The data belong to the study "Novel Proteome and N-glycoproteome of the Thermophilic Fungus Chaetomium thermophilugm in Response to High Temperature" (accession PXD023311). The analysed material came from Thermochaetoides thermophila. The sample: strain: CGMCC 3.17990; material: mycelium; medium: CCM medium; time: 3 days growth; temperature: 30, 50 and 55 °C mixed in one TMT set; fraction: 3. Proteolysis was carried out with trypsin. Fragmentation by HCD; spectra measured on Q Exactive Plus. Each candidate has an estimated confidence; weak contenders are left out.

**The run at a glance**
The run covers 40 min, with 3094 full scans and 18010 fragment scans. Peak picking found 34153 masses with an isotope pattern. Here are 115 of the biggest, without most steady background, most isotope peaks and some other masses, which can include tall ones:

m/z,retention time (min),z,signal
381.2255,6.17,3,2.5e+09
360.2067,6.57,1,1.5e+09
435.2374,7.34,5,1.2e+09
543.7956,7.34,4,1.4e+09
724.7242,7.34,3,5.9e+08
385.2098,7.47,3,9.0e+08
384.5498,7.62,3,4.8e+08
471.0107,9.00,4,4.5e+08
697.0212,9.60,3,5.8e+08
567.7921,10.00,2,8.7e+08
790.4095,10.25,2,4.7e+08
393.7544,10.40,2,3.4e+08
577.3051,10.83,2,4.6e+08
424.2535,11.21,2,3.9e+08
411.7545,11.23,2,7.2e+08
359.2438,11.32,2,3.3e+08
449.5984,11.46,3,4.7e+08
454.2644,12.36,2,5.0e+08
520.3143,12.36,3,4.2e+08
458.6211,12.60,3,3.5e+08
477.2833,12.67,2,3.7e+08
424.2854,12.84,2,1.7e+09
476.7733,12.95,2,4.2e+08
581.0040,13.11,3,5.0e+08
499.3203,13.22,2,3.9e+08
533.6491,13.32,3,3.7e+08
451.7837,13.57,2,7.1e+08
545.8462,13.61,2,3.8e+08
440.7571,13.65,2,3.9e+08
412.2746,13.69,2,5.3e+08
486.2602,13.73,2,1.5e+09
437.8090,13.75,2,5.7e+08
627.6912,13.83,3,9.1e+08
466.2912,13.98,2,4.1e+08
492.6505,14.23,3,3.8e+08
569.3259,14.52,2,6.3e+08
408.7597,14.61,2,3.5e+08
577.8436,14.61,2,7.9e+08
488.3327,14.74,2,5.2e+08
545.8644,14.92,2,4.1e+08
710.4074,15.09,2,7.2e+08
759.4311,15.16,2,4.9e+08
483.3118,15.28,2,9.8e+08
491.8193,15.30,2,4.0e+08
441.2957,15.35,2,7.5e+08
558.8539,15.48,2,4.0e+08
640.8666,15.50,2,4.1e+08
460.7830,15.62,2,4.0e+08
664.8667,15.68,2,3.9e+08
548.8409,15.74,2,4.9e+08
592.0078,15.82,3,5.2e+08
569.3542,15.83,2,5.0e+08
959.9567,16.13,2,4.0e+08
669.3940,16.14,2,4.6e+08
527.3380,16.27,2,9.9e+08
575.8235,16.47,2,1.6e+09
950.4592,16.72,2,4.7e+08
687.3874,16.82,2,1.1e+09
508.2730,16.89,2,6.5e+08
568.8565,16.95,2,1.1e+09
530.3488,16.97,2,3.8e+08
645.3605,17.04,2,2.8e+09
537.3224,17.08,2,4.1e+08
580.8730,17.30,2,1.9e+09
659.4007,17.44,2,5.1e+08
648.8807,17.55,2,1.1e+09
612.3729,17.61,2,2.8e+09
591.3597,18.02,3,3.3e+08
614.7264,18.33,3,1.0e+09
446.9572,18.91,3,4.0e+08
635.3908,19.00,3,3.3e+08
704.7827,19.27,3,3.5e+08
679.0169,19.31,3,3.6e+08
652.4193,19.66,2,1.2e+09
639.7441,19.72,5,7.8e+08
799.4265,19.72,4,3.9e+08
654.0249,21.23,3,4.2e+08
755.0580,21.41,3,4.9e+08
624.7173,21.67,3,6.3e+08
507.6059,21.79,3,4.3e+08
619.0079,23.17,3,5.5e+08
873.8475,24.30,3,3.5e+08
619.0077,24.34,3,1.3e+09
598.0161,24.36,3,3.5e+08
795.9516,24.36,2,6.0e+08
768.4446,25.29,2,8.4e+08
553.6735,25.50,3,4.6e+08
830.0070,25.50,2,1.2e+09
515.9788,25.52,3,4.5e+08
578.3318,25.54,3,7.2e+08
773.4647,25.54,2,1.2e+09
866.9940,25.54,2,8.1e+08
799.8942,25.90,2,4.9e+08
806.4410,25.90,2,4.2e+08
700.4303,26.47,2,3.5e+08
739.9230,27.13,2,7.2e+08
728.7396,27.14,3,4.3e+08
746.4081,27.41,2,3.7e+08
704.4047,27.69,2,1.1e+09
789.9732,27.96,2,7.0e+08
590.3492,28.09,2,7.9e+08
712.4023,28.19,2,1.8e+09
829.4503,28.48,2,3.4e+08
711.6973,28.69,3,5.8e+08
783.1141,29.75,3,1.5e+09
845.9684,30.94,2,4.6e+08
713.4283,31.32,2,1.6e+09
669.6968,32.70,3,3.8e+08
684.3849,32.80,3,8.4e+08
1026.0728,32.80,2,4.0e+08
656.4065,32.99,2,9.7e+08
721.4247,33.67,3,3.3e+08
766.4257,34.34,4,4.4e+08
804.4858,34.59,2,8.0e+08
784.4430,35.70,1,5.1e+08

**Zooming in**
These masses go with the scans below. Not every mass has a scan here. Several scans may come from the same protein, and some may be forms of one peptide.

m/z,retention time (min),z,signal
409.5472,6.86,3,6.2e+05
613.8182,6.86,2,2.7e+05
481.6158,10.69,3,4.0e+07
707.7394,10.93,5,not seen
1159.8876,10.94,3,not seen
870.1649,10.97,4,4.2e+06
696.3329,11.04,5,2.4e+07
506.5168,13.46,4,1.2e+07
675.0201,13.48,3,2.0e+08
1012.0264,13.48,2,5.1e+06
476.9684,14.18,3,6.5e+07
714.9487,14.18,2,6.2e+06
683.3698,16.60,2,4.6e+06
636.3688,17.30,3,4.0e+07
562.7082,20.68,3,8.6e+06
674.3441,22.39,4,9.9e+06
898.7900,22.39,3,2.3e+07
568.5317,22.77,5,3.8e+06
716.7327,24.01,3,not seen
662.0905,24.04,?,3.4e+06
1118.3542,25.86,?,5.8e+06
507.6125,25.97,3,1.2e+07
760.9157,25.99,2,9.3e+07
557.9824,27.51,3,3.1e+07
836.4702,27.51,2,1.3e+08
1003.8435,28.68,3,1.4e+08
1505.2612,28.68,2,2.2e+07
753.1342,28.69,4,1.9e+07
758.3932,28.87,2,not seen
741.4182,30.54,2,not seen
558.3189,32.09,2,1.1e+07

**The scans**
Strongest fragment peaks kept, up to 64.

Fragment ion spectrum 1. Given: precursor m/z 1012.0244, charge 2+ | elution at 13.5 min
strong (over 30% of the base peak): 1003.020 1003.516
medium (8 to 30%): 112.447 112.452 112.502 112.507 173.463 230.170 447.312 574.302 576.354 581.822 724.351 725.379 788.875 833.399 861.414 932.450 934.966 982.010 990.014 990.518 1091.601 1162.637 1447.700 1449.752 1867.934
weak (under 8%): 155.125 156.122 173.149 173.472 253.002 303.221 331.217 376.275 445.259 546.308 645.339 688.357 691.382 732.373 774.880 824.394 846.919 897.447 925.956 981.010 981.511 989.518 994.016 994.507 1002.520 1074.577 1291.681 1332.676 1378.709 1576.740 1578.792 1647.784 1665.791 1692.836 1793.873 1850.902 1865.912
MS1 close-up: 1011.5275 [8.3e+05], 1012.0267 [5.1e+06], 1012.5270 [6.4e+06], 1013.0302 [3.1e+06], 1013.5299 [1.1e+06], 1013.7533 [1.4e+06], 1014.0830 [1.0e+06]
Ions assigned: y1 +K[TMT6plex] 376.28 | y2 +A 447.31 | y3 +E 576.35 | y4 +D 691.38 | y7 +PFR 1091.60 | y7++ 546.31 | y8 +A 1162.64 | y8++ 581.82 | y9 +E 1291.68 | y10 +S 1378.71 | y11 +A 1449.75 | y11++ 725.38 | y12 +E 1578.79 | y13 +N 1692.84 | y13++ 846.92 | b1 +[TMT6plex]-T 331.22 | b2 +N 445.26 | b3 +E 574.30 | b4 +A 645.34 | b5 +S 732.37 | b6 +E 861.41 | b7 +A 932.45 | b10 +PFR 1332.68 | b11 +D 1447.70 | b11++ 724.35 | b12 +E 1576.74 | b12++ 788.88 | b13 +A 1647.78 | b13++ 824.39 | y7-NH3 1074.58 | a1 303.22 | parent-H2O++ 1003.02 | parent-NH3++ 1003.52 | intact tag 230.17
Top candidate: [TMT6plex]-TNEASEAPFRDEAK[TMT6plex], 99%

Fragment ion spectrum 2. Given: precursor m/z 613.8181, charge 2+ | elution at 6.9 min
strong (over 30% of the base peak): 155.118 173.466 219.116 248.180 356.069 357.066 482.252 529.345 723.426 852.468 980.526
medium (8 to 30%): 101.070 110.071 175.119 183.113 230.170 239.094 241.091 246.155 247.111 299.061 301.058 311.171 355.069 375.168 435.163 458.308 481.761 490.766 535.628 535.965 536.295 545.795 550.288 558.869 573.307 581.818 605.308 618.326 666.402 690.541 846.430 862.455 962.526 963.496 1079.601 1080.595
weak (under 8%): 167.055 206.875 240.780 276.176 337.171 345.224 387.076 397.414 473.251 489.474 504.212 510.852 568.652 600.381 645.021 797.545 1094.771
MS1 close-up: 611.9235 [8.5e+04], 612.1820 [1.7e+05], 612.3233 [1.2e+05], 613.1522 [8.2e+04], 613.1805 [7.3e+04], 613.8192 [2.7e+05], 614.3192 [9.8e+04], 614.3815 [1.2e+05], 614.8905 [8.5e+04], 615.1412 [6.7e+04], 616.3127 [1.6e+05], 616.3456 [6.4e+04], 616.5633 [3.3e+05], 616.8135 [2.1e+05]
Ions assigned: y1 +R 175.12 | y2 +A 246.16 | y3 +V 345.22 | y4 +L 458.31 | y5 +A 529.35 | y6 +H 666.40 | y7 +G 723.43 | y8 +E 852.47 | y9 +Q 980.53 | y9++ 490.77 | y10 +V 1079.60 | b2 +M[Oxidation]V 247.11 | b3 +Q 375.17 | b4 +E 504.21 | y9-NH3 963.50 | y9-H2O++ 481.76 | y9-NH3++ 482.25 | b2-CH4SO 183.11 | b3-CH4SO 311.17 | a2 219.12 | parent-CH4SO++ 581.82 | parent-NH3++ 605.31 | immonium Q 101.07 | immonium H 110.07 | y10 isotope 1080.60
Top candidate: M[Oxidation]VQEGHALVAR, 99%

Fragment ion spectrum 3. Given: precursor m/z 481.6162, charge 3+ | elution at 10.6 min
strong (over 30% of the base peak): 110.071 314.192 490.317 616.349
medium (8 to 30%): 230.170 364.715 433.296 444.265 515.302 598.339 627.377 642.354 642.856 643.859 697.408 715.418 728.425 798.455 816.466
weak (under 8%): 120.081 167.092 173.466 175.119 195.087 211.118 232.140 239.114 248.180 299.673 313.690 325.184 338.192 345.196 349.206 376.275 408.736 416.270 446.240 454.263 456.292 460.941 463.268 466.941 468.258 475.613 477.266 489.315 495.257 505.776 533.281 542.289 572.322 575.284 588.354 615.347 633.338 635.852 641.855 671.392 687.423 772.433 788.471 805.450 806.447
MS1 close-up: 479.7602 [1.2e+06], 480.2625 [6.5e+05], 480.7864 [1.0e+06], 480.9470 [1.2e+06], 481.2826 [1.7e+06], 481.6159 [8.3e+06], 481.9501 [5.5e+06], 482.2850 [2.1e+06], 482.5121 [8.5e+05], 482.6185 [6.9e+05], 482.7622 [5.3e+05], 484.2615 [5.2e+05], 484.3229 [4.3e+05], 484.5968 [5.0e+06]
Ions assigned: y1 +K[TMT6plex] 376.28 | y2 +G 433.30 | y3 +G 490.32 | y4 +H 627.38 | y4++ 314.19 | y5 +T 728.43 | y5++ 364.72 | b1 +[TMT6plex]-D 345.20 | b2 +V 444.27 | b3 +A 515.30 | b4 +T 616.35 | b5 +V 715.42 | b6 +T 816.47 | b7++ +H 477.27 | b8++ +G 505.78 | b4-H2O 598.34 | b5-H2O 697.41 | b6-H2O 798.46 | b7-H2O++ 468.26 | a2 416.27 | a4 588.35 | a5 687.42 | a6 788.47 | parent-H2O+++ 475.61 | internal HG-CO 167.09 | internal HG 195.09 | internal TH-CO 211.12 | internal TH 239.11 | immonium H 110.07 | intact tag 230.17
Top candidate: [TMT6plex]-DVATVTHGGK[TMT6plex], 99%

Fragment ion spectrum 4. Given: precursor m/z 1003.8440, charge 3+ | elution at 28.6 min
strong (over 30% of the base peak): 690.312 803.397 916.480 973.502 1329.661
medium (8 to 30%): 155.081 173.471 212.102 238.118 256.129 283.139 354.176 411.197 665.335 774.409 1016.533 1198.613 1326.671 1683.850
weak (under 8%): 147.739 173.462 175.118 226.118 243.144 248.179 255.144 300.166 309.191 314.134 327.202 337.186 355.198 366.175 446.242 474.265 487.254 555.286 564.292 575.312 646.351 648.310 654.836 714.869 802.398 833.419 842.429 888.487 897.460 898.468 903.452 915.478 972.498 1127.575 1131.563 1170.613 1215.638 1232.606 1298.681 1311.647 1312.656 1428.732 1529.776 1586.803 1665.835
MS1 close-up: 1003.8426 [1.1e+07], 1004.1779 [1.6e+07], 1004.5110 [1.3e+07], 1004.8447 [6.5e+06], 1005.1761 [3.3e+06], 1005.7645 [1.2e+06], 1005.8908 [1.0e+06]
Ions assigned: y1 +R 175.12 | y4 +GLE 474.27 | y5 +T 575.31 | y6 +A 646.35 | y7 +Q 774.41 | y8 +E 903.45 | y9 +L 1016.53 | y10 +D 1131.56 | y11 +T 1232.61 | y12 +P 1329.66 | y12++ 665.34 | y13 +V 1428.73 | y13++ 714.87 | y14 +T 1529.78 | y15 +G 1586.80 | y16 +P 1683.85 | y16++ 842.43 | b2 +[TMT6plex]-TD 446.24 | b4 +ED 690.31 | b5 +L 803.40 | b6 +I 916.48 | b7 +G 973.50 | b9 +PG 1127.58 | b10 +A 1198.61 | b11 +Q 1326.67 | y12-H2O 1311.65 | y16-H2O 1665.84 | y16-H2O++ 833.42 | y17-H2O++ 897.46 | b6-H2O 898.47 | a6 888.49 | a10 1170.61 | a11 1298.68 | internal GP 155.08 | internal GPG 212.10 | internal QP 226.12 | internal PGT-H2O 238.12 | internal PGT 256.13 | internal QPG 283.14 | internal PTD 314.13 | internal PGAQ 354.18 | internal PGTV 355.20 | y12-H2O isotope 1312.66
Top candidate: [TMT6plex]-TDEDLIGPGAQPGTVPTDLEQATGLER, 99%

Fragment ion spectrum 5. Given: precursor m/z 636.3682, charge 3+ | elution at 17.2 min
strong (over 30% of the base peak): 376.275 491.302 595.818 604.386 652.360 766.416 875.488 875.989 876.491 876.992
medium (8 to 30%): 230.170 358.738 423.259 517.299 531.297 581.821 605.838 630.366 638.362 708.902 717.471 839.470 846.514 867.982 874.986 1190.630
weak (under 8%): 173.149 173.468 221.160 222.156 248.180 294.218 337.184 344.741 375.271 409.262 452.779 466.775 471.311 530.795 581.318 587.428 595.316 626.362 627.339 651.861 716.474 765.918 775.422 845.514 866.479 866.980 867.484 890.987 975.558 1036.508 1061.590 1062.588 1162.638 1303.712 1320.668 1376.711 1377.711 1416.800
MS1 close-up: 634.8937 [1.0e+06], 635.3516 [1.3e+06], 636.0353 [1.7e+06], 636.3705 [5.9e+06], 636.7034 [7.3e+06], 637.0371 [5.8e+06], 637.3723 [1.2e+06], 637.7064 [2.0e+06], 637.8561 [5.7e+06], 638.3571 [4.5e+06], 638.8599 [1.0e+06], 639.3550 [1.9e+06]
Ions assigned: y1 +K[TMT6plex] 376.28 | y2 +D 491.30 | y3 +L 604.39 | y4 +I 717.47 | y5 +E 846.51 | y6 +E 975.56 | y7 +S 1062.59 | y9 +EE 1320.67 | b1 +[TMT6plex]-K[TMT6plex] 587.43 | b1++ 294.22 | b2 +E 716.47 | b2++ 358.74 | b3 +E 845.51 | b3++ 423.26 | b4++ +S 466.78 | b5 +E 1061.59 | b5++ 531.30 | b6 +E 1190.63 | b6++ 595.82 | b7 +I 1303.71 | b7++ 652.36 | b8 +L 1416.80 | b8++ 708.90 | b9++ +D 766.42 | a6 1162.64 | parent-H2O+++ 630.37 | intact tag 230.17
Top candidate: [TMT6plex]-K[TMT6plex]EESEEILDK[TMT6plex], 99%

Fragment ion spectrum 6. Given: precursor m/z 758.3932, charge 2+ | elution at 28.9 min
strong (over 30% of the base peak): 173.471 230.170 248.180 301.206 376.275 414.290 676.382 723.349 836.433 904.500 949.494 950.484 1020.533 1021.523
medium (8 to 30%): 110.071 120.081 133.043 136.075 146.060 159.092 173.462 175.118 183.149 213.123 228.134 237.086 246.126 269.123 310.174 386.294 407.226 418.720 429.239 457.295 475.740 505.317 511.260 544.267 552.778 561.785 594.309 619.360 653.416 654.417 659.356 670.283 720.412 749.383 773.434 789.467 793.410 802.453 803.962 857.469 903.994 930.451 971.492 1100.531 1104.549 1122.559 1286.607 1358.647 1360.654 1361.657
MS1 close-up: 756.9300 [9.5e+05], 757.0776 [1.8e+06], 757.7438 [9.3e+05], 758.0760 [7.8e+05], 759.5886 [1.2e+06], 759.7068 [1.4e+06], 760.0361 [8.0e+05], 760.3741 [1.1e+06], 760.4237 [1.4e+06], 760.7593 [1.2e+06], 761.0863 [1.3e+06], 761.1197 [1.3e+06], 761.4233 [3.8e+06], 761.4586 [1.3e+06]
Ions assigned: y1 +R 175.12 | y8 971.49 | y9 +E 1100.53 | b4 793.41 | y4-NH3 429.24 | parent-H2O++ 749.38 | immonium F 120.08 | immonium Y 136.08 | immonium W 159.09 | intact tag 230.17
Top candidate: [TMT6plex]-WETFYNTVAR, 70%

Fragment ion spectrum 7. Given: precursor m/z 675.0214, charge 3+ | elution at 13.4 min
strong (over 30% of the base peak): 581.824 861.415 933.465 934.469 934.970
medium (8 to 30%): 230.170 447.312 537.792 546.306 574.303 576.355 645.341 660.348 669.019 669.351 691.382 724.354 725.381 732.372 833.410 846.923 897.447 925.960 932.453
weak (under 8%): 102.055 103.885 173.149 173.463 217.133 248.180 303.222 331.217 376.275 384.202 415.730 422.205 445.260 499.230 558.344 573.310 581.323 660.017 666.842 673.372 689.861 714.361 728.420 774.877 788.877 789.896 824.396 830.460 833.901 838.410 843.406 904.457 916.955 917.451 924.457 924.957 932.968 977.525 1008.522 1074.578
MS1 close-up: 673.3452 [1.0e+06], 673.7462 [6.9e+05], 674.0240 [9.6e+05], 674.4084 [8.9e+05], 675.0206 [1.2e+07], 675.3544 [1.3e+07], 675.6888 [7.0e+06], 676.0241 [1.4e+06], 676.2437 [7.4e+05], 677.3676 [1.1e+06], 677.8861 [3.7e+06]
The same neutral mass as scan 1, in a different charge state and at about the same time. Shared peaks include that scan's y1, y2, y3, y4, y7++, y8++, y11++ and y13++.
Ions assigned: y1 +K[TMT6plex] 376.28 | y2 +A 447.31 | y3 +E 576.36 | y4 +D 691.38 | y7++ +PFR 546.31 | y8++ +A 581.82 | y10++ +SE 689.86 | y11++ +A 725.38 | y12++ +E 789.90 | y13++ +N 846.92 | b1 +[TMT6plex]-T 331.22 | b2 +N 445.26 | b3 +E 574.30 | b4 +A 645.34 | b5 +S 732.37 | b6 +E 861.42 | b7 +A 932.45 | b10++ +PFR 666.84 | b11++ +D 724.35 | b12++ +E 788.88 | b13++ +A 824.40 | y3-H2O 558.34 | y4-H2O 673.37 | y5-NH3 830.46 | y5-NH3++ 415.73 | y6-NH3 977.53 | y7-NH3 1074.58 | y7-NH3++ 537.79 | y8-NH3++ 573.31 | y13-NH3++ 838.41 | b5-H2O 714.36 | b6-H2O 843.41 | a1 303.22 | a7 904.46 | parent-H2O+++ 669.02 | parent-NH3+++ 669.35 | immonium E 102.06 | intact tag 230.17
Top candidate: [TMT6plex]-TNEASEAPFRDEAK[TMT6plex], 99%

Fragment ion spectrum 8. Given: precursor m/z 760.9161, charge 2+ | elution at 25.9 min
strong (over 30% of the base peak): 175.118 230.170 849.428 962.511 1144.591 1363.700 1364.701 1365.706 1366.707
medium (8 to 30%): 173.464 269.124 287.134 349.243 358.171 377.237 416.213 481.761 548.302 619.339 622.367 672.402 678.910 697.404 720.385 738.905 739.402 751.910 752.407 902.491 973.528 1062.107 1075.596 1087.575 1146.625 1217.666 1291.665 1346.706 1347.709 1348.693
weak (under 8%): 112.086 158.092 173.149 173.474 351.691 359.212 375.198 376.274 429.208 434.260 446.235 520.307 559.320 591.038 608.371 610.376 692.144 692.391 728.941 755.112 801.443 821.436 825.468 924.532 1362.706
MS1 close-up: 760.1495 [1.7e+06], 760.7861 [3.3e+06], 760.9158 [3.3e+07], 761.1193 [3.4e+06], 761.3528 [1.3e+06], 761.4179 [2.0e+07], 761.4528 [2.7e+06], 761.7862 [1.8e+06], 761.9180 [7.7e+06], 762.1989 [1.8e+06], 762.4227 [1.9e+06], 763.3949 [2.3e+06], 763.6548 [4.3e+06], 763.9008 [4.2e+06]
Ions assigned: y1 +R 175.12 | y3 +AE 375.20 | y4 +A 446.24 | y5 +L 559.32 | y6 +L 672.40 | y7 +E 801.44 | y8 +T 902.49 | y9 +A 973.53 | y10 +N 1087.58 | y11 +G 1144.59 | b1 +[TMT6plex]-F 377.24 | b2 +G 434.26 | b3 +N 548.30 | b4 +A 619.34 | b5 +T 720.39 | b6 +E 849.43 | b7 +L 962.51 | b8 +L 1075.60 | b9 +A 1146.63 | b10 +A 1217.67 | b11 +E 1346.71 | y1-NH3 158.09 | y2-NH3 287.13 | y3-NH3 358.17 | y4-NH3 429.21 | a1 349.24 | a3 520.31 | a5 692.39 | a6 821.44 | parent-H2O++ 751.91 | parent-NH3++ 752.41 | immonium R-NH3 112.09 | intact tag 230.17 | b11 isotope 1347.71
Top candidate: [TMT6plex]-FGNATELLAAER, 99%
Likely also present: [TMT6plex]-ELVK[TMT6plex]GEEIVQSSFK[TMT6plex], 3+, precursor 760.78. Ions: y1 376.27 | y3 610.38 | y4 697.40 | y5 825.47 | y6 924.53

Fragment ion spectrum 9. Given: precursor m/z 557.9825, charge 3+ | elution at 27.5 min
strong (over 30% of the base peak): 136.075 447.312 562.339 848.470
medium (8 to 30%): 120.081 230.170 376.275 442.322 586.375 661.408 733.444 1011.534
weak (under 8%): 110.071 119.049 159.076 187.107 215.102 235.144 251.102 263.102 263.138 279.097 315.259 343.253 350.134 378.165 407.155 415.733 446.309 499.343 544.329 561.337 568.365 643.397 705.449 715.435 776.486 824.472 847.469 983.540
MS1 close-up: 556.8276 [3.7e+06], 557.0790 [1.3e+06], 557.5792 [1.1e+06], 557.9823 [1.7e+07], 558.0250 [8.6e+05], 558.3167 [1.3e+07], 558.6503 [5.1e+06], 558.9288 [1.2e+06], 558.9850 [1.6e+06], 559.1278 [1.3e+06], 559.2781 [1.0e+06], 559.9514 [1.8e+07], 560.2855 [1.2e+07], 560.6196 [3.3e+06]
Ions assigned: y1 +K[TMT6plex] 376.28 | y2 +A 447.31 | y3 +D 562.34 | y4 +V 661.41 | y5 +Y 824.47 | b1 +[TMT6plex]-L 343.25 | b2 +V 442.32 | b3 +G 499.34 | b4 +S 586.38 | b5 +F 733.44 | b6 +D 848.47 | b7 +Y 1011.53 | y3-H2O 544.33 | y4-H2O 643.40 | b4-H2O 568.37 | b5-H2O 715.44 | a1 315.26 | a5 705.45 | a7 983.54 | internal VD-CO 187.11 | internal VD 215.10 | internal YV-CO 235.14 | internal DY-CO 251.10 | internal FD 263.10 | internal YV 263.14 | internal DY 279.10 | internal SFD 350.13 | internal DYV 378.17 | internal GSFD 407.16 | immonium F 120.08 | immonium Y 136.08 | intact tag 230.17
Top candidate: [TMT6plex]-LVGSFDYVDAK[TMT6plex], 99%

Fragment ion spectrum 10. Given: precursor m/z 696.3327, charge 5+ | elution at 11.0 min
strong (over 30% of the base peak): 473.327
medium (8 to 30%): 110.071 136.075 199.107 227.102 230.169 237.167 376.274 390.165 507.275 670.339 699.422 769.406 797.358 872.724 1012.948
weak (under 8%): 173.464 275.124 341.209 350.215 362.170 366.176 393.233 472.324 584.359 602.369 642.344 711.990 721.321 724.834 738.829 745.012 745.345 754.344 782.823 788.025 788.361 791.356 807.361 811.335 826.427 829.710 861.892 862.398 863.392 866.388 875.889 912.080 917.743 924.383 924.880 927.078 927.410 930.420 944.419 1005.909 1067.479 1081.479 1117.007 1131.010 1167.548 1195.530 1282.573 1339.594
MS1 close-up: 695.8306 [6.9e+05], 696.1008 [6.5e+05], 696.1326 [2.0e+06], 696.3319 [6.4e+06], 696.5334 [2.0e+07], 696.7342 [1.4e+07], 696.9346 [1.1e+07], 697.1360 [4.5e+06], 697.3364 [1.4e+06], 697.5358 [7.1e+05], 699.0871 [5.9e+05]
Ions assigned: y1 +K[TMT6plex] 376.27 | y2 +P 473.33 | y2++ 237.17 | y3 +E 602.37 | y4 +P 699.42 | y4++ 350.22 | b1 +[TMT6plex]-Y 393.23 | b2 +N 507.28 | b3 +Y 670.34 | b4 +V 769.41 | b5 +G 826.43 | b8 +PED 1167.55 | b9 +D 1282.57 | b10 +G 1339.59 | b11++ +H 738.83 | b12++ +H 807.36 | b13++ +H 875.89 | b14++ +H 944.42 | b15++ +H 1012.95 | b16++ +H 1081.48 | b16+++ 721.32 | b17++ +V 1131.01 | b17+++ 754.34 | b18++ +E 1195.53 | b18+++ 797.36 | b19+++ +P 829.71 | b20+++ +E 872.72 | b21+++ +Y 927.08 | y3-H2O 584.36 | y4-H2O++ 341.21 | a3 642.34 | internal PE-CO 199.11 | internal PE 227.10 | internal HH 275.12 | internal HVE 366.18 | internal PEY 390.17 | immonium H 110.07 | immonium Y 136.08 | intact tag 230.17 | b21+++ isotope 927.41
Top candidate: [TMT6plex]-YNYVGPEDDGHHHHHHVEPEYPEPK[TMT6plex], 99%

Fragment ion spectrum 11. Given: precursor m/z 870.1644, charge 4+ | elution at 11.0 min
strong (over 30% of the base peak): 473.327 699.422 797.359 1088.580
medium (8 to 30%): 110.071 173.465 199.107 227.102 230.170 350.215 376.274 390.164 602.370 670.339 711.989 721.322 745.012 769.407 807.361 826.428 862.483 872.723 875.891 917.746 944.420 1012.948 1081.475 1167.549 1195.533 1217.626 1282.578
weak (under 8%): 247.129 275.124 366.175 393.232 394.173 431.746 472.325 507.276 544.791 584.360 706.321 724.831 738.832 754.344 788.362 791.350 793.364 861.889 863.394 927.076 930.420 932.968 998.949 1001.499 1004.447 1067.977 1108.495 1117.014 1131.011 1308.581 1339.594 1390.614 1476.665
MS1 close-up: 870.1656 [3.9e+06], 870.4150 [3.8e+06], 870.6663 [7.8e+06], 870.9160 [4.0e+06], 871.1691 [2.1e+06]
The same neutral mass as scan 10, at another charge and at about the same time. The peaks in common include scan 10's b18+++, b20+++, b21+++, y1, y2, y3, y4 and y4++.
Ions assigned: y1 +K[TMT6plex] 376.27 | y2 +P 473.33 | y3 +E 602.37 | y4 +P 699.42 | y4++ 350.22 | y5 +Y 862.48 | y5++ 431.75 | y7 +PE 1088.58 | y7++ 544.79 | y8 +E 1217.63 | y13++ 932.97 | y14++ +H 1001.50 | b1 +[TMT6plex]-Y 393.23 | b2 +N 507.28 | b3 +Y 670.34 | b4 +V 769.41 | b5 +G 826.43 | b8 +PED 1167.55 | b9 +D 1282.58 | b10 +G 1339.59 | b11 +H 1476.67 | b11++ 738.83 | b12++ +H 807.36 | b13++ +H 875.89 | b14++ +H 944.42 | b15++ +H 1012.95 | b16++ +H 1081.48 | b16+++ 721.32 | b17++ +V 1131.01 | b17+++ 754.34 | b18++ +E 1195.53 | b18+++ 797.36 | b20++ +PE 1308.58 | b20+++ 872.72 | b21+++ +Y 927.08 | y3-H2O 584.36 | internal PE-CO 199.11 | internal PE 227.10 | internal HH-CO 247.13 | internal HH 275.12 | internal HVE 366.18 | internal PEY 390.16 | immonium H 110.07 | intact tag 230.17
Top candidate: [TMT6plex]-YNYVGPEDDGHHHHHHVEPEYPEPK[TMT6plex], 99%

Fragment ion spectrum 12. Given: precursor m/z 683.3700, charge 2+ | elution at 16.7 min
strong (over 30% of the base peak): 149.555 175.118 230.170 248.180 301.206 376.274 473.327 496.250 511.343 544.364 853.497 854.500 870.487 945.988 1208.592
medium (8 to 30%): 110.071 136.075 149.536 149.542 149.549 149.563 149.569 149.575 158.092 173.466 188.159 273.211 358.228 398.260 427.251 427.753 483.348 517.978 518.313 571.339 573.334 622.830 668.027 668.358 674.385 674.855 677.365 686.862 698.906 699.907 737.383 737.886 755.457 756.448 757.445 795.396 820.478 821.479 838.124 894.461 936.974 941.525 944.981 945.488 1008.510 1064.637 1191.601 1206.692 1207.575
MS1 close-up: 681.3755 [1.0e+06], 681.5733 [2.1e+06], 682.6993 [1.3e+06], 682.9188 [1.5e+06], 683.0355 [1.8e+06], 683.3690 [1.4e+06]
Ions assigned: y1 +R 175.12 | y4 +AYS 496.25 | y7 +IAD 795.40 | y8 +V 894.46 | y9 +N 1008.51 | b1 +[TMT6plex]-Q 358.23 | b3 +NV 571.34 | b5 +IA 755.46 | b6 +D 870.49 | b7 +A 941.53 | y1-NH3 158.09 | parent-NH3++ 674.86 | immonium Y 136.08 | intact tag 230.17
Top candidate: [TMT6plex]-QNVIADAYSR, 99%

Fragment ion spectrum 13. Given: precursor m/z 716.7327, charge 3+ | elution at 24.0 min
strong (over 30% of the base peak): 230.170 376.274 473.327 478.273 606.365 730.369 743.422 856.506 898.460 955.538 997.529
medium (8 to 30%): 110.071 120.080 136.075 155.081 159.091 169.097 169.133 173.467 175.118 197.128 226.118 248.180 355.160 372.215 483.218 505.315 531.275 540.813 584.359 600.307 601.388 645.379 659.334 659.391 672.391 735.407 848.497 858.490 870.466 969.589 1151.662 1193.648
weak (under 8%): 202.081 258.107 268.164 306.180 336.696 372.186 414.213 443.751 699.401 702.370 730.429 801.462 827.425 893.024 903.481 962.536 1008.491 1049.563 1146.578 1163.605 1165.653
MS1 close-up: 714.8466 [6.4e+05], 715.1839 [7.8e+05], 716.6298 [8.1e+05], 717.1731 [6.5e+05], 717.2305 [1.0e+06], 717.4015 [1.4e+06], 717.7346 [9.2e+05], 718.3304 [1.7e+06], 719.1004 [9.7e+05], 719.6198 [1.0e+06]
Ions assigned: y1 +K[TMT6plex] 376.27 | y2 +P 473.33 | y3 +Q 601.39 | y4 +E 730.43 | y5 +A 801.46 | y6 +G 858.49 | y7 +P 955.54 | y7++ 478.27 | y9 +PV 1151.66 | b2 +[TMT6plex]-WD 531.28 | b3 +Q 659.33 | b4 +A 730.37 | b5 +P 827.43 | b6 +A 898.46 | b7 +V 997.53 | b9 +PV 1193.65 | y3-NH3 584.36 | a6 870.47 | a9 1165.65 | internal PG 155.08 | internal AP 169.10 | internal VP-CO 169.13 | internal VP 197.13 | internal QP 226.12 | internal EQ 258.11 | internal PAV 268.16 | internal EQP 355.16 | internal PGAEQ 483.22 | immonium W 159.09 | intact tag 230.17
Top candidate: [TMT6plex]-WDQAPAVPVPGAEQPK[TMT6plex], 99%

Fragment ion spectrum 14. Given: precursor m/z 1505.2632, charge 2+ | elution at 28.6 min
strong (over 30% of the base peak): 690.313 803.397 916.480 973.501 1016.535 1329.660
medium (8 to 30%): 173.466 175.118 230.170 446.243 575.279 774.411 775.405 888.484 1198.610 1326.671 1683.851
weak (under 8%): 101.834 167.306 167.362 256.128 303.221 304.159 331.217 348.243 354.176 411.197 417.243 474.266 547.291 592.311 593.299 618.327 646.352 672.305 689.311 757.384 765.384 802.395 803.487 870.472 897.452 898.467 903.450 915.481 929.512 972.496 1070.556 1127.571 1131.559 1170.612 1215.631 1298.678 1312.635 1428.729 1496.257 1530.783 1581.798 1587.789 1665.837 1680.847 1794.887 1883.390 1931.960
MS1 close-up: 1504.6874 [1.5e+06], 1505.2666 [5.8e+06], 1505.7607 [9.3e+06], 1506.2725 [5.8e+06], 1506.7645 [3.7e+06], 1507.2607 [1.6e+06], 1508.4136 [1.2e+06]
Same neutral mass as scan 4, in a different charge state and at about the same time. Recurring here: scan 4's y6, y7, y8, y9, y10, y12, y13 and y16.
Ions assigned: y1 +R 175.12 | y2 +E 304.16 | y3 +L 417.24 | y4 +G 474.27 | y6 +AT 646.35 | y7 +Q 774.41 | y8 +E 903.45 | y9 +L 1016.54 | y10 +D 1131.56 | y12 +PT 1329.66 | y13 +V 1428.73 | y16 +PGT 1683.85 | b1 +[TMT6plex]-T 331.22 | b2 +D 446.24 | b4 +ED 690.31 | b5 +L 803.40 | b6 +I 916.48 | b7 +G 973.50 | b8 +P 1070.56 | b9 +G 1127.57 | b10 +A 1198.61 | b11 +Q 1326.67 | b14 +PGT 1581.80 | b15 +V 1680.85 | y7-NH3 757.38 | y12-NH3 1312.64 | y16-H2O 1665.84 | y17-NH3 1794.89 | y17-H2O++ 897.45 | b4-H2O 672.31 | b6-H2O 898.47 | a1 303.22 | a3 547.29 | a5 775.41 | a6 888.48 | a10 1170.61 | a11 1298.68 | parent-H2O++ 1496.26 | internal PGT 256.13 | internal PGAQ 354.18 | intact tag 230.17
Top candidate: [TMT6plex]-TDEDLIGPGAQPGTVPTDLEQATGLER, 99%

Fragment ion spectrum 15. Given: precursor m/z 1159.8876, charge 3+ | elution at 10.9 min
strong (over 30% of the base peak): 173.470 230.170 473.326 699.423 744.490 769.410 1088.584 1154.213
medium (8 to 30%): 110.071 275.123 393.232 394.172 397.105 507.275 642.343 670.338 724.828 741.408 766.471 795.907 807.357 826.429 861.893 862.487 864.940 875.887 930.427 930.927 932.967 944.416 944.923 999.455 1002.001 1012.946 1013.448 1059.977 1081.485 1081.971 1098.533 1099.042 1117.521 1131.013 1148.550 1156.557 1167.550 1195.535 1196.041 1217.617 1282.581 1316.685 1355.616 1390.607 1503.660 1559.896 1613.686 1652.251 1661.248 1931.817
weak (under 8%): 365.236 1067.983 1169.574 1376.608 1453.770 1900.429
Same neutral mass as scan 11, at another charge and at about the same time. The peaks in common include scan 11's b17++, b18++, y2, y4, y5, y7, y8 and y13++.
Ions assigned: y2 +PK[TMT6plex] 473.33 | y4 +PE 699.42 | y5 +Y 862.49 | y7 +PE 1088.58 | y8 +E 1217.62 | y9 +V 1316.69 | y10 +H 1453.77 | y11++ +H 795.91 | y13++ +HH 932.97 | y16++ +GHH 1098.53 | b1 +[TMT6plex]-Y 393.23 | b2 +N 507.28 | b3 +Y 670.34 | b4 +V 769.41 | b5 +G 826.43 | b8 +PED 1167.55 | b9 +D 1282.58 | b12++ +GHH 807.36 | b13++ +H 875.89 | b14++ +H 944.42 | b15++ +H 1012.95 | b16++ +H 1081.49 | b17++ +V 1131.01 | b18++ +E 1195.54 | a1 365.24 | a3 642.34 | a4 741.41 | parent-NH3+++ 1154.21 | internal HH 275.12 | immonium H 110.07 | intact tag 230.17 | b14++ isotope 944.92 | b15++ isotope 1013.45 | y16++ isotope 1099.04
Top candidate: [TMT6plex]-YNYVGPEDDGHHHHHHVEPEYPEPK[TMT6plex], 99%

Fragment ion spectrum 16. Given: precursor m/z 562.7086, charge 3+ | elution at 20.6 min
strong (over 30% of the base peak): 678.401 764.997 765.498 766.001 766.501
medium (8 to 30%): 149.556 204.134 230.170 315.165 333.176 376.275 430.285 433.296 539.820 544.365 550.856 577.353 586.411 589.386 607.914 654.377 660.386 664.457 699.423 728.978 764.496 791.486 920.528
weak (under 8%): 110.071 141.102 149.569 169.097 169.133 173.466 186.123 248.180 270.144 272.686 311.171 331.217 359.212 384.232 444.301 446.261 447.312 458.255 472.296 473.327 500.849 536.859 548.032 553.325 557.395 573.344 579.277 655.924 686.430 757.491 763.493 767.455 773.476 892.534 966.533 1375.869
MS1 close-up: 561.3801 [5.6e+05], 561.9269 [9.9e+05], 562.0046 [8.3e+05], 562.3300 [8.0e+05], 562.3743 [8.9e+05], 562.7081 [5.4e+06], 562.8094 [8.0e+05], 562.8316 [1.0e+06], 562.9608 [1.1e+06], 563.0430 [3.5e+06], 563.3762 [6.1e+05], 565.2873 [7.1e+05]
Ions assigned: y1 +K[TMT6plex] 376.28 | y3 +PI 586.41 | y5++ +GK[TMT6plex] 500.85 | y6++ +L 557.40 | y7++ +T 607.91 | y8++ +L 664.46 | b1 +[TMT6plex]-E 359.21 | b2 +L 472.30 | b3 +T 573.34 | b4 +L 686.43 | b6++ +GK[TMT6plex] 550.86 | b8++ +PI 655.92 | a1 331.22 | a2 444.30 | intact tag 230.17
Top candidate: [TMT6plex]-ELTLGK[TMT6plex]PIK[TMT6plex], 99%

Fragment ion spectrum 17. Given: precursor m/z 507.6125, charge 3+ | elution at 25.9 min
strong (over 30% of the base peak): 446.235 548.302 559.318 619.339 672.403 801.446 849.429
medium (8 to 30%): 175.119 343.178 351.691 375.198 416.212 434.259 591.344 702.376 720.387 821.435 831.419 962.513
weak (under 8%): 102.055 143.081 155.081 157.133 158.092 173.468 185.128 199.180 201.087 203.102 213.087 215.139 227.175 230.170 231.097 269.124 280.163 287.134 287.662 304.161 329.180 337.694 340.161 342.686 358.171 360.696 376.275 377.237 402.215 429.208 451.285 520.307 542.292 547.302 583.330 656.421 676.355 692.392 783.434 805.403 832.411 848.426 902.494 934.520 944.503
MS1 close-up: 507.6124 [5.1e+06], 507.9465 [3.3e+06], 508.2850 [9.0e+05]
The same neutral mass as scan 8, in a different charge state and at about the same time. The peaks in common include that scan's b7, y1, y3, y4, y5, y6, y7 and y8.
Ions assigned: y1 +R 175.12 | y2 +E 304.16 | y3 +A 375.20 | y4 +A 446.24 | y5 +L 559.32 | y5++ 280.16 | y6 +L 672.40 | y7 +E 801.45 | y8 +T 902.49 | b1 +[TMT6plex]-F 377.24 | b2 +G 434.26 | b3 +N 548.30 | b4 +A 619.34 | b5 +T 720.39 | b6 +E 849.43 | b7 +L 962.51 | y1-NH3 158.09 | y2-NH3 287.13 | y3-NH3 358.17 | y4-NH3 429.21 | y5-NH3 542.29 | y7-H2O 783.43 | b5-H2O 702.38 | b6-H2O 831.42 | b7-H2O 944.50 | a3 520.31 | a4 591.34 | a5 692.39 | a6 821.44 | a7 934.52 | internal AA 143.08 | internal LA-CO 157.13 | internal LA 185.13 | internal LL-CO 199.18 | internal AE 201.09 | internal TE-CO 203.10 | internal TE-H2O 213.09 | internal LL 227.18 | internal TE 231.10 | immonium E 102.06 | intact tag 230.17
Top candidate: [TMT6plex]-FGNATELLAAER, 99%

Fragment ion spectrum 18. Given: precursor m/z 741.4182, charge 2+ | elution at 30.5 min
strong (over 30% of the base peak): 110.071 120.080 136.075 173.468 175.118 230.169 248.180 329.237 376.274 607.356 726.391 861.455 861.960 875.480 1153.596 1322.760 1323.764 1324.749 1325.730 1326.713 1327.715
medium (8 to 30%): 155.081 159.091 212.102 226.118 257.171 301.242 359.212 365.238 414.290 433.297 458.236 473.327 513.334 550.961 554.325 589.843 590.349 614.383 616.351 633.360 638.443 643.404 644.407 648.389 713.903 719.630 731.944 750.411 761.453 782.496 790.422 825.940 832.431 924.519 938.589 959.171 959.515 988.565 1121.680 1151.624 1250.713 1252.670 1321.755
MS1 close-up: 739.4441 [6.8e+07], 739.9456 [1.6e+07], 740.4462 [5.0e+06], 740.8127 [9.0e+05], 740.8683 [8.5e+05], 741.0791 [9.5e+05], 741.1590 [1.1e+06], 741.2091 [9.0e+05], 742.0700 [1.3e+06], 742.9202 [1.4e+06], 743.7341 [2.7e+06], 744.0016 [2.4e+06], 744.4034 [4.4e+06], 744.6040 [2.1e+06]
Ions assigned: y1 +R 175.12 | y5 607.36 | y11 1153.60 | b1 +[TMT6plex]-V 329.24 | b4 +GGF 590.35 | b7 +IGD 875.48 | b8 +L 988.57 | b9 +Y 1151.62 | a1 301.24 | immonium F 120.08 | immonium Y 136.08 | intact tag 230.17
Top candidate: [TMT6plex]-VGGFIGDLYVGR, 99%

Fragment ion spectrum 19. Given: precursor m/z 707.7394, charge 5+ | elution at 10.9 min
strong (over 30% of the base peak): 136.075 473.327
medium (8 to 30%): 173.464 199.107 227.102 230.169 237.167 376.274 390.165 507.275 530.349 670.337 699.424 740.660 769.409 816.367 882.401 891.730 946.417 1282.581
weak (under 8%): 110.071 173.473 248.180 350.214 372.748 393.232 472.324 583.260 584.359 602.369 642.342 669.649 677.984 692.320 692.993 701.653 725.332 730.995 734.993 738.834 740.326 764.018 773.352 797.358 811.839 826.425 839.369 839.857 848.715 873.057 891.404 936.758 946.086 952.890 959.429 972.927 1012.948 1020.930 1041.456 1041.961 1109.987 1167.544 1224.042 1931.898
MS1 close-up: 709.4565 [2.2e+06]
Ions assigned: y1 +K[TMT6plex] 376.27 | y2 +P 473.33 | y2++ 237.17 | y3 +E 602.37 | y4 +P 699.42 | y4++ 350.21 | b1 +[TMT6plex]-Y 393.23 | b2 +N 507.28 | b3 +Y 670.34 | b4 +V 769.41 | b5 +G 826.43 | b8 +PED 1167.54 | b9 +D 1282.58 | b11++ +GH 738.83 | b14++ +H[Carbamidomethyl]HH 972.93 | b15++ +H 1041.46 | b16++ +H 1109.99 | b16+++ 740.33 | b17+++ +V 773.35 | b18++ +E 1224.04 | b18+++ 816.37 | b19+++ +P 848.72 | b20+++ +E 891.73 | b21+++ +Y 946.09 | y3-H2O 584.36 | a3 642.34 | internal PE-CO 199.11 | internal PE 227.10 | internal PEY 390.17 | immonium H 110.07 | immonium Y 136.08 | intact tag 230.17 | b16+++ isotope 740.66 | b21+++ isotope 946.42 | b15++ isotope 1041.96
Top candidate: [TMT6plex]-YNYVGPEDDGHH[Carbamidomethyl]HHHHVEPEYPEPK[TMT6plex], 20%; or [TMT6plex]-YNYVGPEDDGHHH[Carbamidomethyl]HHHVEPEYPEPK[TMT6plex], 20%; or [TMT6plex]-YNYVGPEDDGHHHH[Carbamidomethyl]HHVEPEYPEPK[TMT6plex], 20%; or [TMT6plex]-YNYVGPEDDGH[Carbamidomethyl]HHHHHVEPEYPEPK[TMT6plex], 5%
These differ only in where the modification sits.

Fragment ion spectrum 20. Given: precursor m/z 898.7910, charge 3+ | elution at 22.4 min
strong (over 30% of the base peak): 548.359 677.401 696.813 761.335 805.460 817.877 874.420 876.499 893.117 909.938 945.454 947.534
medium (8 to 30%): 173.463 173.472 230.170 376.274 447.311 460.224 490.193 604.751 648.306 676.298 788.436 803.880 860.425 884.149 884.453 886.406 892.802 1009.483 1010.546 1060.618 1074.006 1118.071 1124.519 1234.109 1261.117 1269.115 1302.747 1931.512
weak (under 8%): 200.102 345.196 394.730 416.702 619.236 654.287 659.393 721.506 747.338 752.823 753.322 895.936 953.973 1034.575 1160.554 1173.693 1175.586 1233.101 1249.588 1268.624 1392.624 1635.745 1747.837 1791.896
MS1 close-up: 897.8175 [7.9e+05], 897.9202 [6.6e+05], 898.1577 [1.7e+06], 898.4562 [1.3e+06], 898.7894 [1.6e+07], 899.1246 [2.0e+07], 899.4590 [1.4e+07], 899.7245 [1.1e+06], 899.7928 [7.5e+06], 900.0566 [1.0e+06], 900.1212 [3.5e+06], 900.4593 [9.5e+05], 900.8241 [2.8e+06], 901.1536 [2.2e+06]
Ions assigned: y1 +K[TMT6plex] 376.27 | y2 +A 447.31 | y3 +T 548.36 | y4 +E 677.40 | y5 +Q 805.46 | y6 +A 876.50 | y7 +A 947.53 | y8 +L 1060.62 | y9 +L 1173.69 | y10 +E 1302.75 | y18++ 1118.07 | y19++ +D 1175.59 | b1 +[TMT6plex]-D 345.20 | b2 +D 460.22 | b4 +TD 676.30 | b5++ +R 416.70 | b10 1392.62 | b10++ 696.81 | b11++ +E 761.34 | b12++ +L 817.88 | b13 +L 1747.84 | b13++ 874.42 | b14++ +A 909.94 | b15++ +A 945.45 | b16++ +Q 1009.48 | b17++ +E 1074.01 | y4-H2O 659.39 | y5-NH3 788.44 | b6-NH3 886.41 | b11-NH3++ 752.82 | a4 648.31 | parent-NH3+++ 893.12 | internal AQ 200.10 | internal PNYD 490.19 | internal PNYDE 619.24 | intact tag 230.17 | b11-NH3++ isotope 753.32
Top candidate: [TMT6plex]-DDTDRAPNYDELLAAQETAK[TMT6plex], 99%

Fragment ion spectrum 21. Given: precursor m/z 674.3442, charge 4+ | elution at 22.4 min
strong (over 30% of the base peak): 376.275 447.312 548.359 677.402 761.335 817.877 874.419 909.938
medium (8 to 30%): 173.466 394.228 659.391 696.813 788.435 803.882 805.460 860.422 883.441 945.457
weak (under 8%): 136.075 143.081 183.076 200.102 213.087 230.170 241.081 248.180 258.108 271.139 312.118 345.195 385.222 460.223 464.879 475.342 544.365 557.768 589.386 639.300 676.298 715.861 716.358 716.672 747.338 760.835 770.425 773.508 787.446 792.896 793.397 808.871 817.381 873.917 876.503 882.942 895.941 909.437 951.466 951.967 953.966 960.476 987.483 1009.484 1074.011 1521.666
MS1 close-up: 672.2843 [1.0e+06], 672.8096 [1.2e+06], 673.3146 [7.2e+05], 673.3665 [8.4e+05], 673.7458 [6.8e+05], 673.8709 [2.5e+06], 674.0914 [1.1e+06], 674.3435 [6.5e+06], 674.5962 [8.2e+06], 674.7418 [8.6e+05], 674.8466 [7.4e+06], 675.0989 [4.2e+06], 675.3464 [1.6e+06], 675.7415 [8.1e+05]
The same neutral mass as scan 20, at another charge and at about the same time. Shared peaks include that scan's b16++, b17++, y1, y2, y3, y4, y5 and y6.
Ions assigned: y1 +K[TMT6plex] 376.28 | y2 +A 447.31 | y3 +T 548.36 | y4 +E 677.40 | y5 +Q 805.46 | y6 +A 876.50 | b1 +[TMT6plex]-D 345.20 | b2 +D 460.22 | b4 +TD 676.30 | b8++ 557.77 | b9++ +Y 639.30 | b10++ +D 696.81 | b11 +E 1521.67 | b11++ 761.34 | b12++ +L 817.88 | b13++ +L 874.42 | b14++ +A 909.94 | b15++ +A 945.46 | b16++ +Q 1009.48 | b17++ +E 1074.01 | y4-H2O 659.39 | y5-H2O 787.45 | y5-NH3 788.44 | y5-H2O++ 394.23 | b12-H2O++ 808.87 | internal AA 143.08 | internal AQ 200.10 | internal QE 258.11 | internal AAQ 271.14 | immonium Y 136.08 | intact tag 230.17
Top candidate: [TMT6plex]-DDTDRAPNYDELLAAQETAK[TMT6plex], 99%

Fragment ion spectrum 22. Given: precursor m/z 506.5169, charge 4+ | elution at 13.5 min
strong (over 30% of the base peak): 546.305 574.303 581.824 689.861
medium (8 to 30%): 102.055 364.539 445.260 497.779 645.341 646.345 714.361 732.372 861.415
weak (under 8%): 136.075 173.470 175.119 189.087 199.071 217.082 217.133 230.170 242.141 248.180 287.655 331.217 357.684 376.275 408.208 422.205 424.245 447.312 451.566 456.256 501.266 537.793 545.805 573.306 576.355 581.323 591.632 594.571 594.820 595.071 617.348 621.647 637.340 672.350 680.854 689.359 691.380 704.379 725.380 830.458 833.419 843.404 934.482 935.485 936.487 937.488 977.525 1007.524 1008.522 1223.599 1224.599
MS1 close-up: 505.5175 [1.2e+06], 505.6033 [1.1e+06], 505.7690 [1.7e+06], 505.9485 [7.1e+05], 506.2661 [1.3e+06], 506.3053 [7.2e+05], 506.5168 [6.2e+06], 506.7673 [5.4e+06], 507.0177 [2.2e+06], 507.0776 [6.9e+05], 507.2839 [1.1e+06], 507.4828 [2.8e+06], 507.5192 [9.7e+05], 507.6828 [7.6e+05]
Same neutral mass as scan 7, in a different charge state and at about the same time. The peaks in common include scan 7's y1, y2, y3, y4, y7++, y8++, y10++ and y11++.
Ions assigned: y1 +K[TMT6plex] 376.28 | y2 +A 447.31 | y3 +E 576.36 | y4 +D 691.38 | y5++ +R 424.25 | y6++ +F 497.78 | y7++ +P 546.31 | y7+++ 364.54 | y8++ +A 581.82 | y9++ +E 646.35 | y10++ +S 689.86 | y11++ +A 725.38 | b1 +[TMT6plex]-T 331.22 | b2 +N 445.26 | b3 +E 574.30 | b4 +A 645.34 | b5 +S 732.37 | b6 +E 861.42 | y5-NH3 830.46 | y6-NH3 977.53 | y7-NH3++ 537.79 | y8-NH3++ 573.31 | y9-H2O++ 637.34 | y10-H2O++ 680.85 | b5-H2O 714.36 | b6-H2O 843.40 | a4 617.35 | a5 704.38 | a6 833.42 | internal SE-CO 189.09 | internal SE-H2O 199.07 | internal SE 217.08 | immonium E 102.06 | intact tag 230.17
Top candidate: [TMT6plex]-TNEASEAPFRDEAK[TMT6plex], 99%

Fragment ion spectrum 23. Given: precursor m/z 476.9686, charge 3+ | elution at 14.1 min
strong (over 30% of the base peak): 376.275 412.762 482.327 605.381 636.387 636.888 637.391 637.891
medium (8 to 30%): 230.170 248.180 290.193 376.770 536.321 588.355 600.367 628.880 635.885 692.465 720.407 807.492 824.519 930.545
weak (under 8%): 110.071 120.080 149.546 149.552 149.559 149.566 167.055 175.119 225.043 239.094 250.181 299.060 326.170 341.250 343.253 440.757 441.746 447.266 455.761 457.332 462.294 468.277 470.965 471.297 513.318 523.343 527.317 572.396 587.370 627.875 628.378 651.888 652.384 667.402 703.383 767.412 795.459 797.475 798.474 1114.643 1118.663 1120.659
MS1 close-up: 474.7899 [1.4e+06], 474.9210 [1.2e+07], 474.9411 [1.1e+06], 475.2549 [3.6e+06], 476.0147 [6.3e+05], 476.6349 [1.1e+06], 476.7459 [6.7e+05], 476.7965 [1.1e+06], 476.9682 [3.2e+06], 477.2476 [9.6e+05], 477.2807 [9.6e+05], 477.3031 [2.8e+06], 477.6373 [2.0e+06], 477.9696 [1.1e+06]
Ions assigned: y1 +K[TMT6plex] 376.28 | y3 +QT 605.38 | y4 +D 720.41 | y6 +PL 930.55 | b1 +[TMT6plex]-L 343.25 | b2++ +R 250.18 | b5 +PLD 824.52 | b5++ 412.76 | b7++ +QT 527.32 | y3-H2O 587.37 | y3-NH3 588.36 | y4-NH3 703.38 | b2-NH3 482.33 | b3-NH3++ 290.19 | b4-NH3 692.47 | b5-NH3 807.49 | b6-NH3++ 468.28 | parent-H2O+++ 470.97 | parent-NH3+++ 471.30 | internal PLD 326.17 | intact tag 230.17
Top candidate: [TMT6plex]-LRPLDQTK[TMT6plex], 99%

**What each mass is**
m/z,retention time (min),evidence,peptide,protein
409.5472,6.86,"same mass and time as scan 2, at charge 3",M[Oxidation]VQEGHALVAR,Probable endonuclease LCL3 (G0S1F7)
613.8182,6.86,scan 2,M[Oxidation]VQEGHALVAR,Probable endonuclease LCL3 (G0S1F7)
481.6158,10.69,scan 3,[TMT6plex]-DVATVTHGGK[TMT6plex],Probable endonuclease LCL3 (G0S1F7)
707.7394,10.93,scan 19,[TMT6plex]-YNYVGPEDDGHH[Carbamidomethyl]HHHHVEPEYPEPK[TMT6plex] (only a guess),"Cytochrome c oxidase subunit 4, mitochondrial (G0SFW7), if the peptide is right"
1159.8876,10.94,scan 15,[TMT6plex]-YNYVGPEDDGHHHHHHVEPEYPEPK[TMT6plex],"Cytochrome c oxidase subunit 4, mitochondrial (G0SFW7)"
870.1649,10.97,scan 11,[TMT6plex]-YNYVGPEDDGHHHHHHVEPEYPEPK[TMT6plex],"Cytochrome c oxidase subunit 4, mitochondrial (G0SFW7)"
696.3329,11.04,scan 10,[TMT6plex]-YNYVGPEDDGHHHHHHVEPEYPEPK[TMT6plex],"Cytochrome c oxidase subunit 4, mitochondrial (G0SFW7)"
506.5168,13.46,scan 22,[TMT6plex]-TNEASEAPFRDEAK[TMT6plex],Probable endonuclease LCL3 (G0S1F7)
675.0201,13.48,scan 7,[TMT6plex]-TNEASEAPFRDEAK[TMT6plex],Probable endonuclease LCL3 (G0S1F7)
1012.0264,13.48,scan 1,[TMT6plex]-TNEASEAPFRDEAK[TMT6plex],Probable endonuclease LCL3 (G0S1F7)
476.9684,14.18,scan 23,[TMT6plex]-LRPLDQTK[TMT6plex],Probable endonuclease LCL3 (G0S1F7)
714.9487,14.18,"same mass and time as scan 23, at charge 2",[TMT6plex]-LRPLDQTK[TMT6plex],Probable endonuclease LCL3 (G0S1F7)
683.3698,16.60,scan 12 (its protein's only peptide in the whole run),[TMT6plex]-QNVIADAYSR,Zinc finger domain-containing protein (G0S8F5) (rests on one peptide)
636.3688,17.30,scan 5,[TMT6plex]-K[TMT6plex]EESEEILDK[TMT6plex],Probable endonuclease LCL3 (G0S1F7)
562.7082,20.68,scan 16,[TMT6plex]-ELTLGK[TMT6plex]PIK[TMT6plex],Probable endonuclease LCL3 (G0S1F7)
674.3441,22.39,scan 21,[TMT6plex]-DDTDRAPNYDELLAAQETAK[TMT6plex],Probable endonuclease LCL3 (G0S1F7)
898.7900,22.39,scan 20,[TMT6plex]-DDTDRAPNYDELLAAQETAK[TMT6plex],Probable endonuclease LCL3 (G0S1F7)
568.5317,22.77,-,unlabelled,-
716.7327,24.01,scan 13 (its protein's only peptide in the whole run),[TMT6plex]-WDQAPAVPVPGAEQPK[TMT6plex],TOG domain-containing protein (G0RZM7) (rests on one peptide)
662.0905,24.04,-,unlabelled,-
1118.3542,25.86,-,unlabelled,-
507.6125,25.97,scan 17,[TMT6plex]-FGNATELLAAER,Probable endonuclease LCL3 (G0S1F7)
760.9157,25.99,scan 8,[TMT6plex]-FGNATELLAAER,Probable endonuclease LCL3 (G0S1F7)
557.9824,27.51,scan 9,[TMT6plex]-LVGSFDYVDAK[TMT6plex],Probable endonuclease LCL3 (G0S1F7)
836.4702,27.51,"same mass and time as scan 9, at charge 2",[TMT6plex]-LVGSFDYVDAK[TMT6plex],Probable endonuclease LCL3 (G0S1F7)
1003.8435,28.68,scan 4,[TMT6plex]-TDEDLIGPGAQPGTVPTDLEQATGLER,"Cytochrome c oxidase subunit 4, mitochondrial (G0SFW7)"
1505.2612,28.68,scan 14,[TMT6plex]-TDEDLIGPGAQPGTVPTDLEQATGLER,"Cytochrome c oxidase subunit 4, mitochondrial (G0SFW7)"
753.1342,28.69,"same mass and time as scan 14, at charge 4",[TMT6plex]-TDEDLIGPGAQPGTVPTDLEQATGLER,"Cytochrome c oxidase subunit 4, mitochondrial (G0SFW7)"
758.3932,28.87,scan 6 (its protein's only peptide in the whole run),[TMT6plex]-WETFYNTVAR (uncertain),"Uncharacterized protein (G0SEG3), if the peptide is right (rests on one peptide)"
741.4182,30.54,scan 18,[TMT6plex]-VGGFIGDLYVGR,Probable endonuclease LCL3 (G0S1F7)
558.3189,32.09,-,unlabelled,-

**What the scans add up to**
- Scans 1, 2, 3, 5, 7, 8, 9, 16, 17, 18, 20, 21, 22 and 23: 10 peptides of Probable endonuclease LCL3 (CTHT_0013430, G0S1F7, Chaetomium thermophilum). These scans cover residues 60-68, 112-121, 353-366, 396-405, 425-444, 558-569, 592-603, 747-754, 797-807 and 834-844 of its 885 residues.
- Scans 4, 10, 11, 14 and 15: 2 peptides of Cytochrome c oxidase subunit 4, mitochondrial (CTHT_0072400, G0SFW7, Chaetomium thermophilum). These scans cover residues 47-73 and 149-173 of its 186 residues. Scan 19 may belong here too.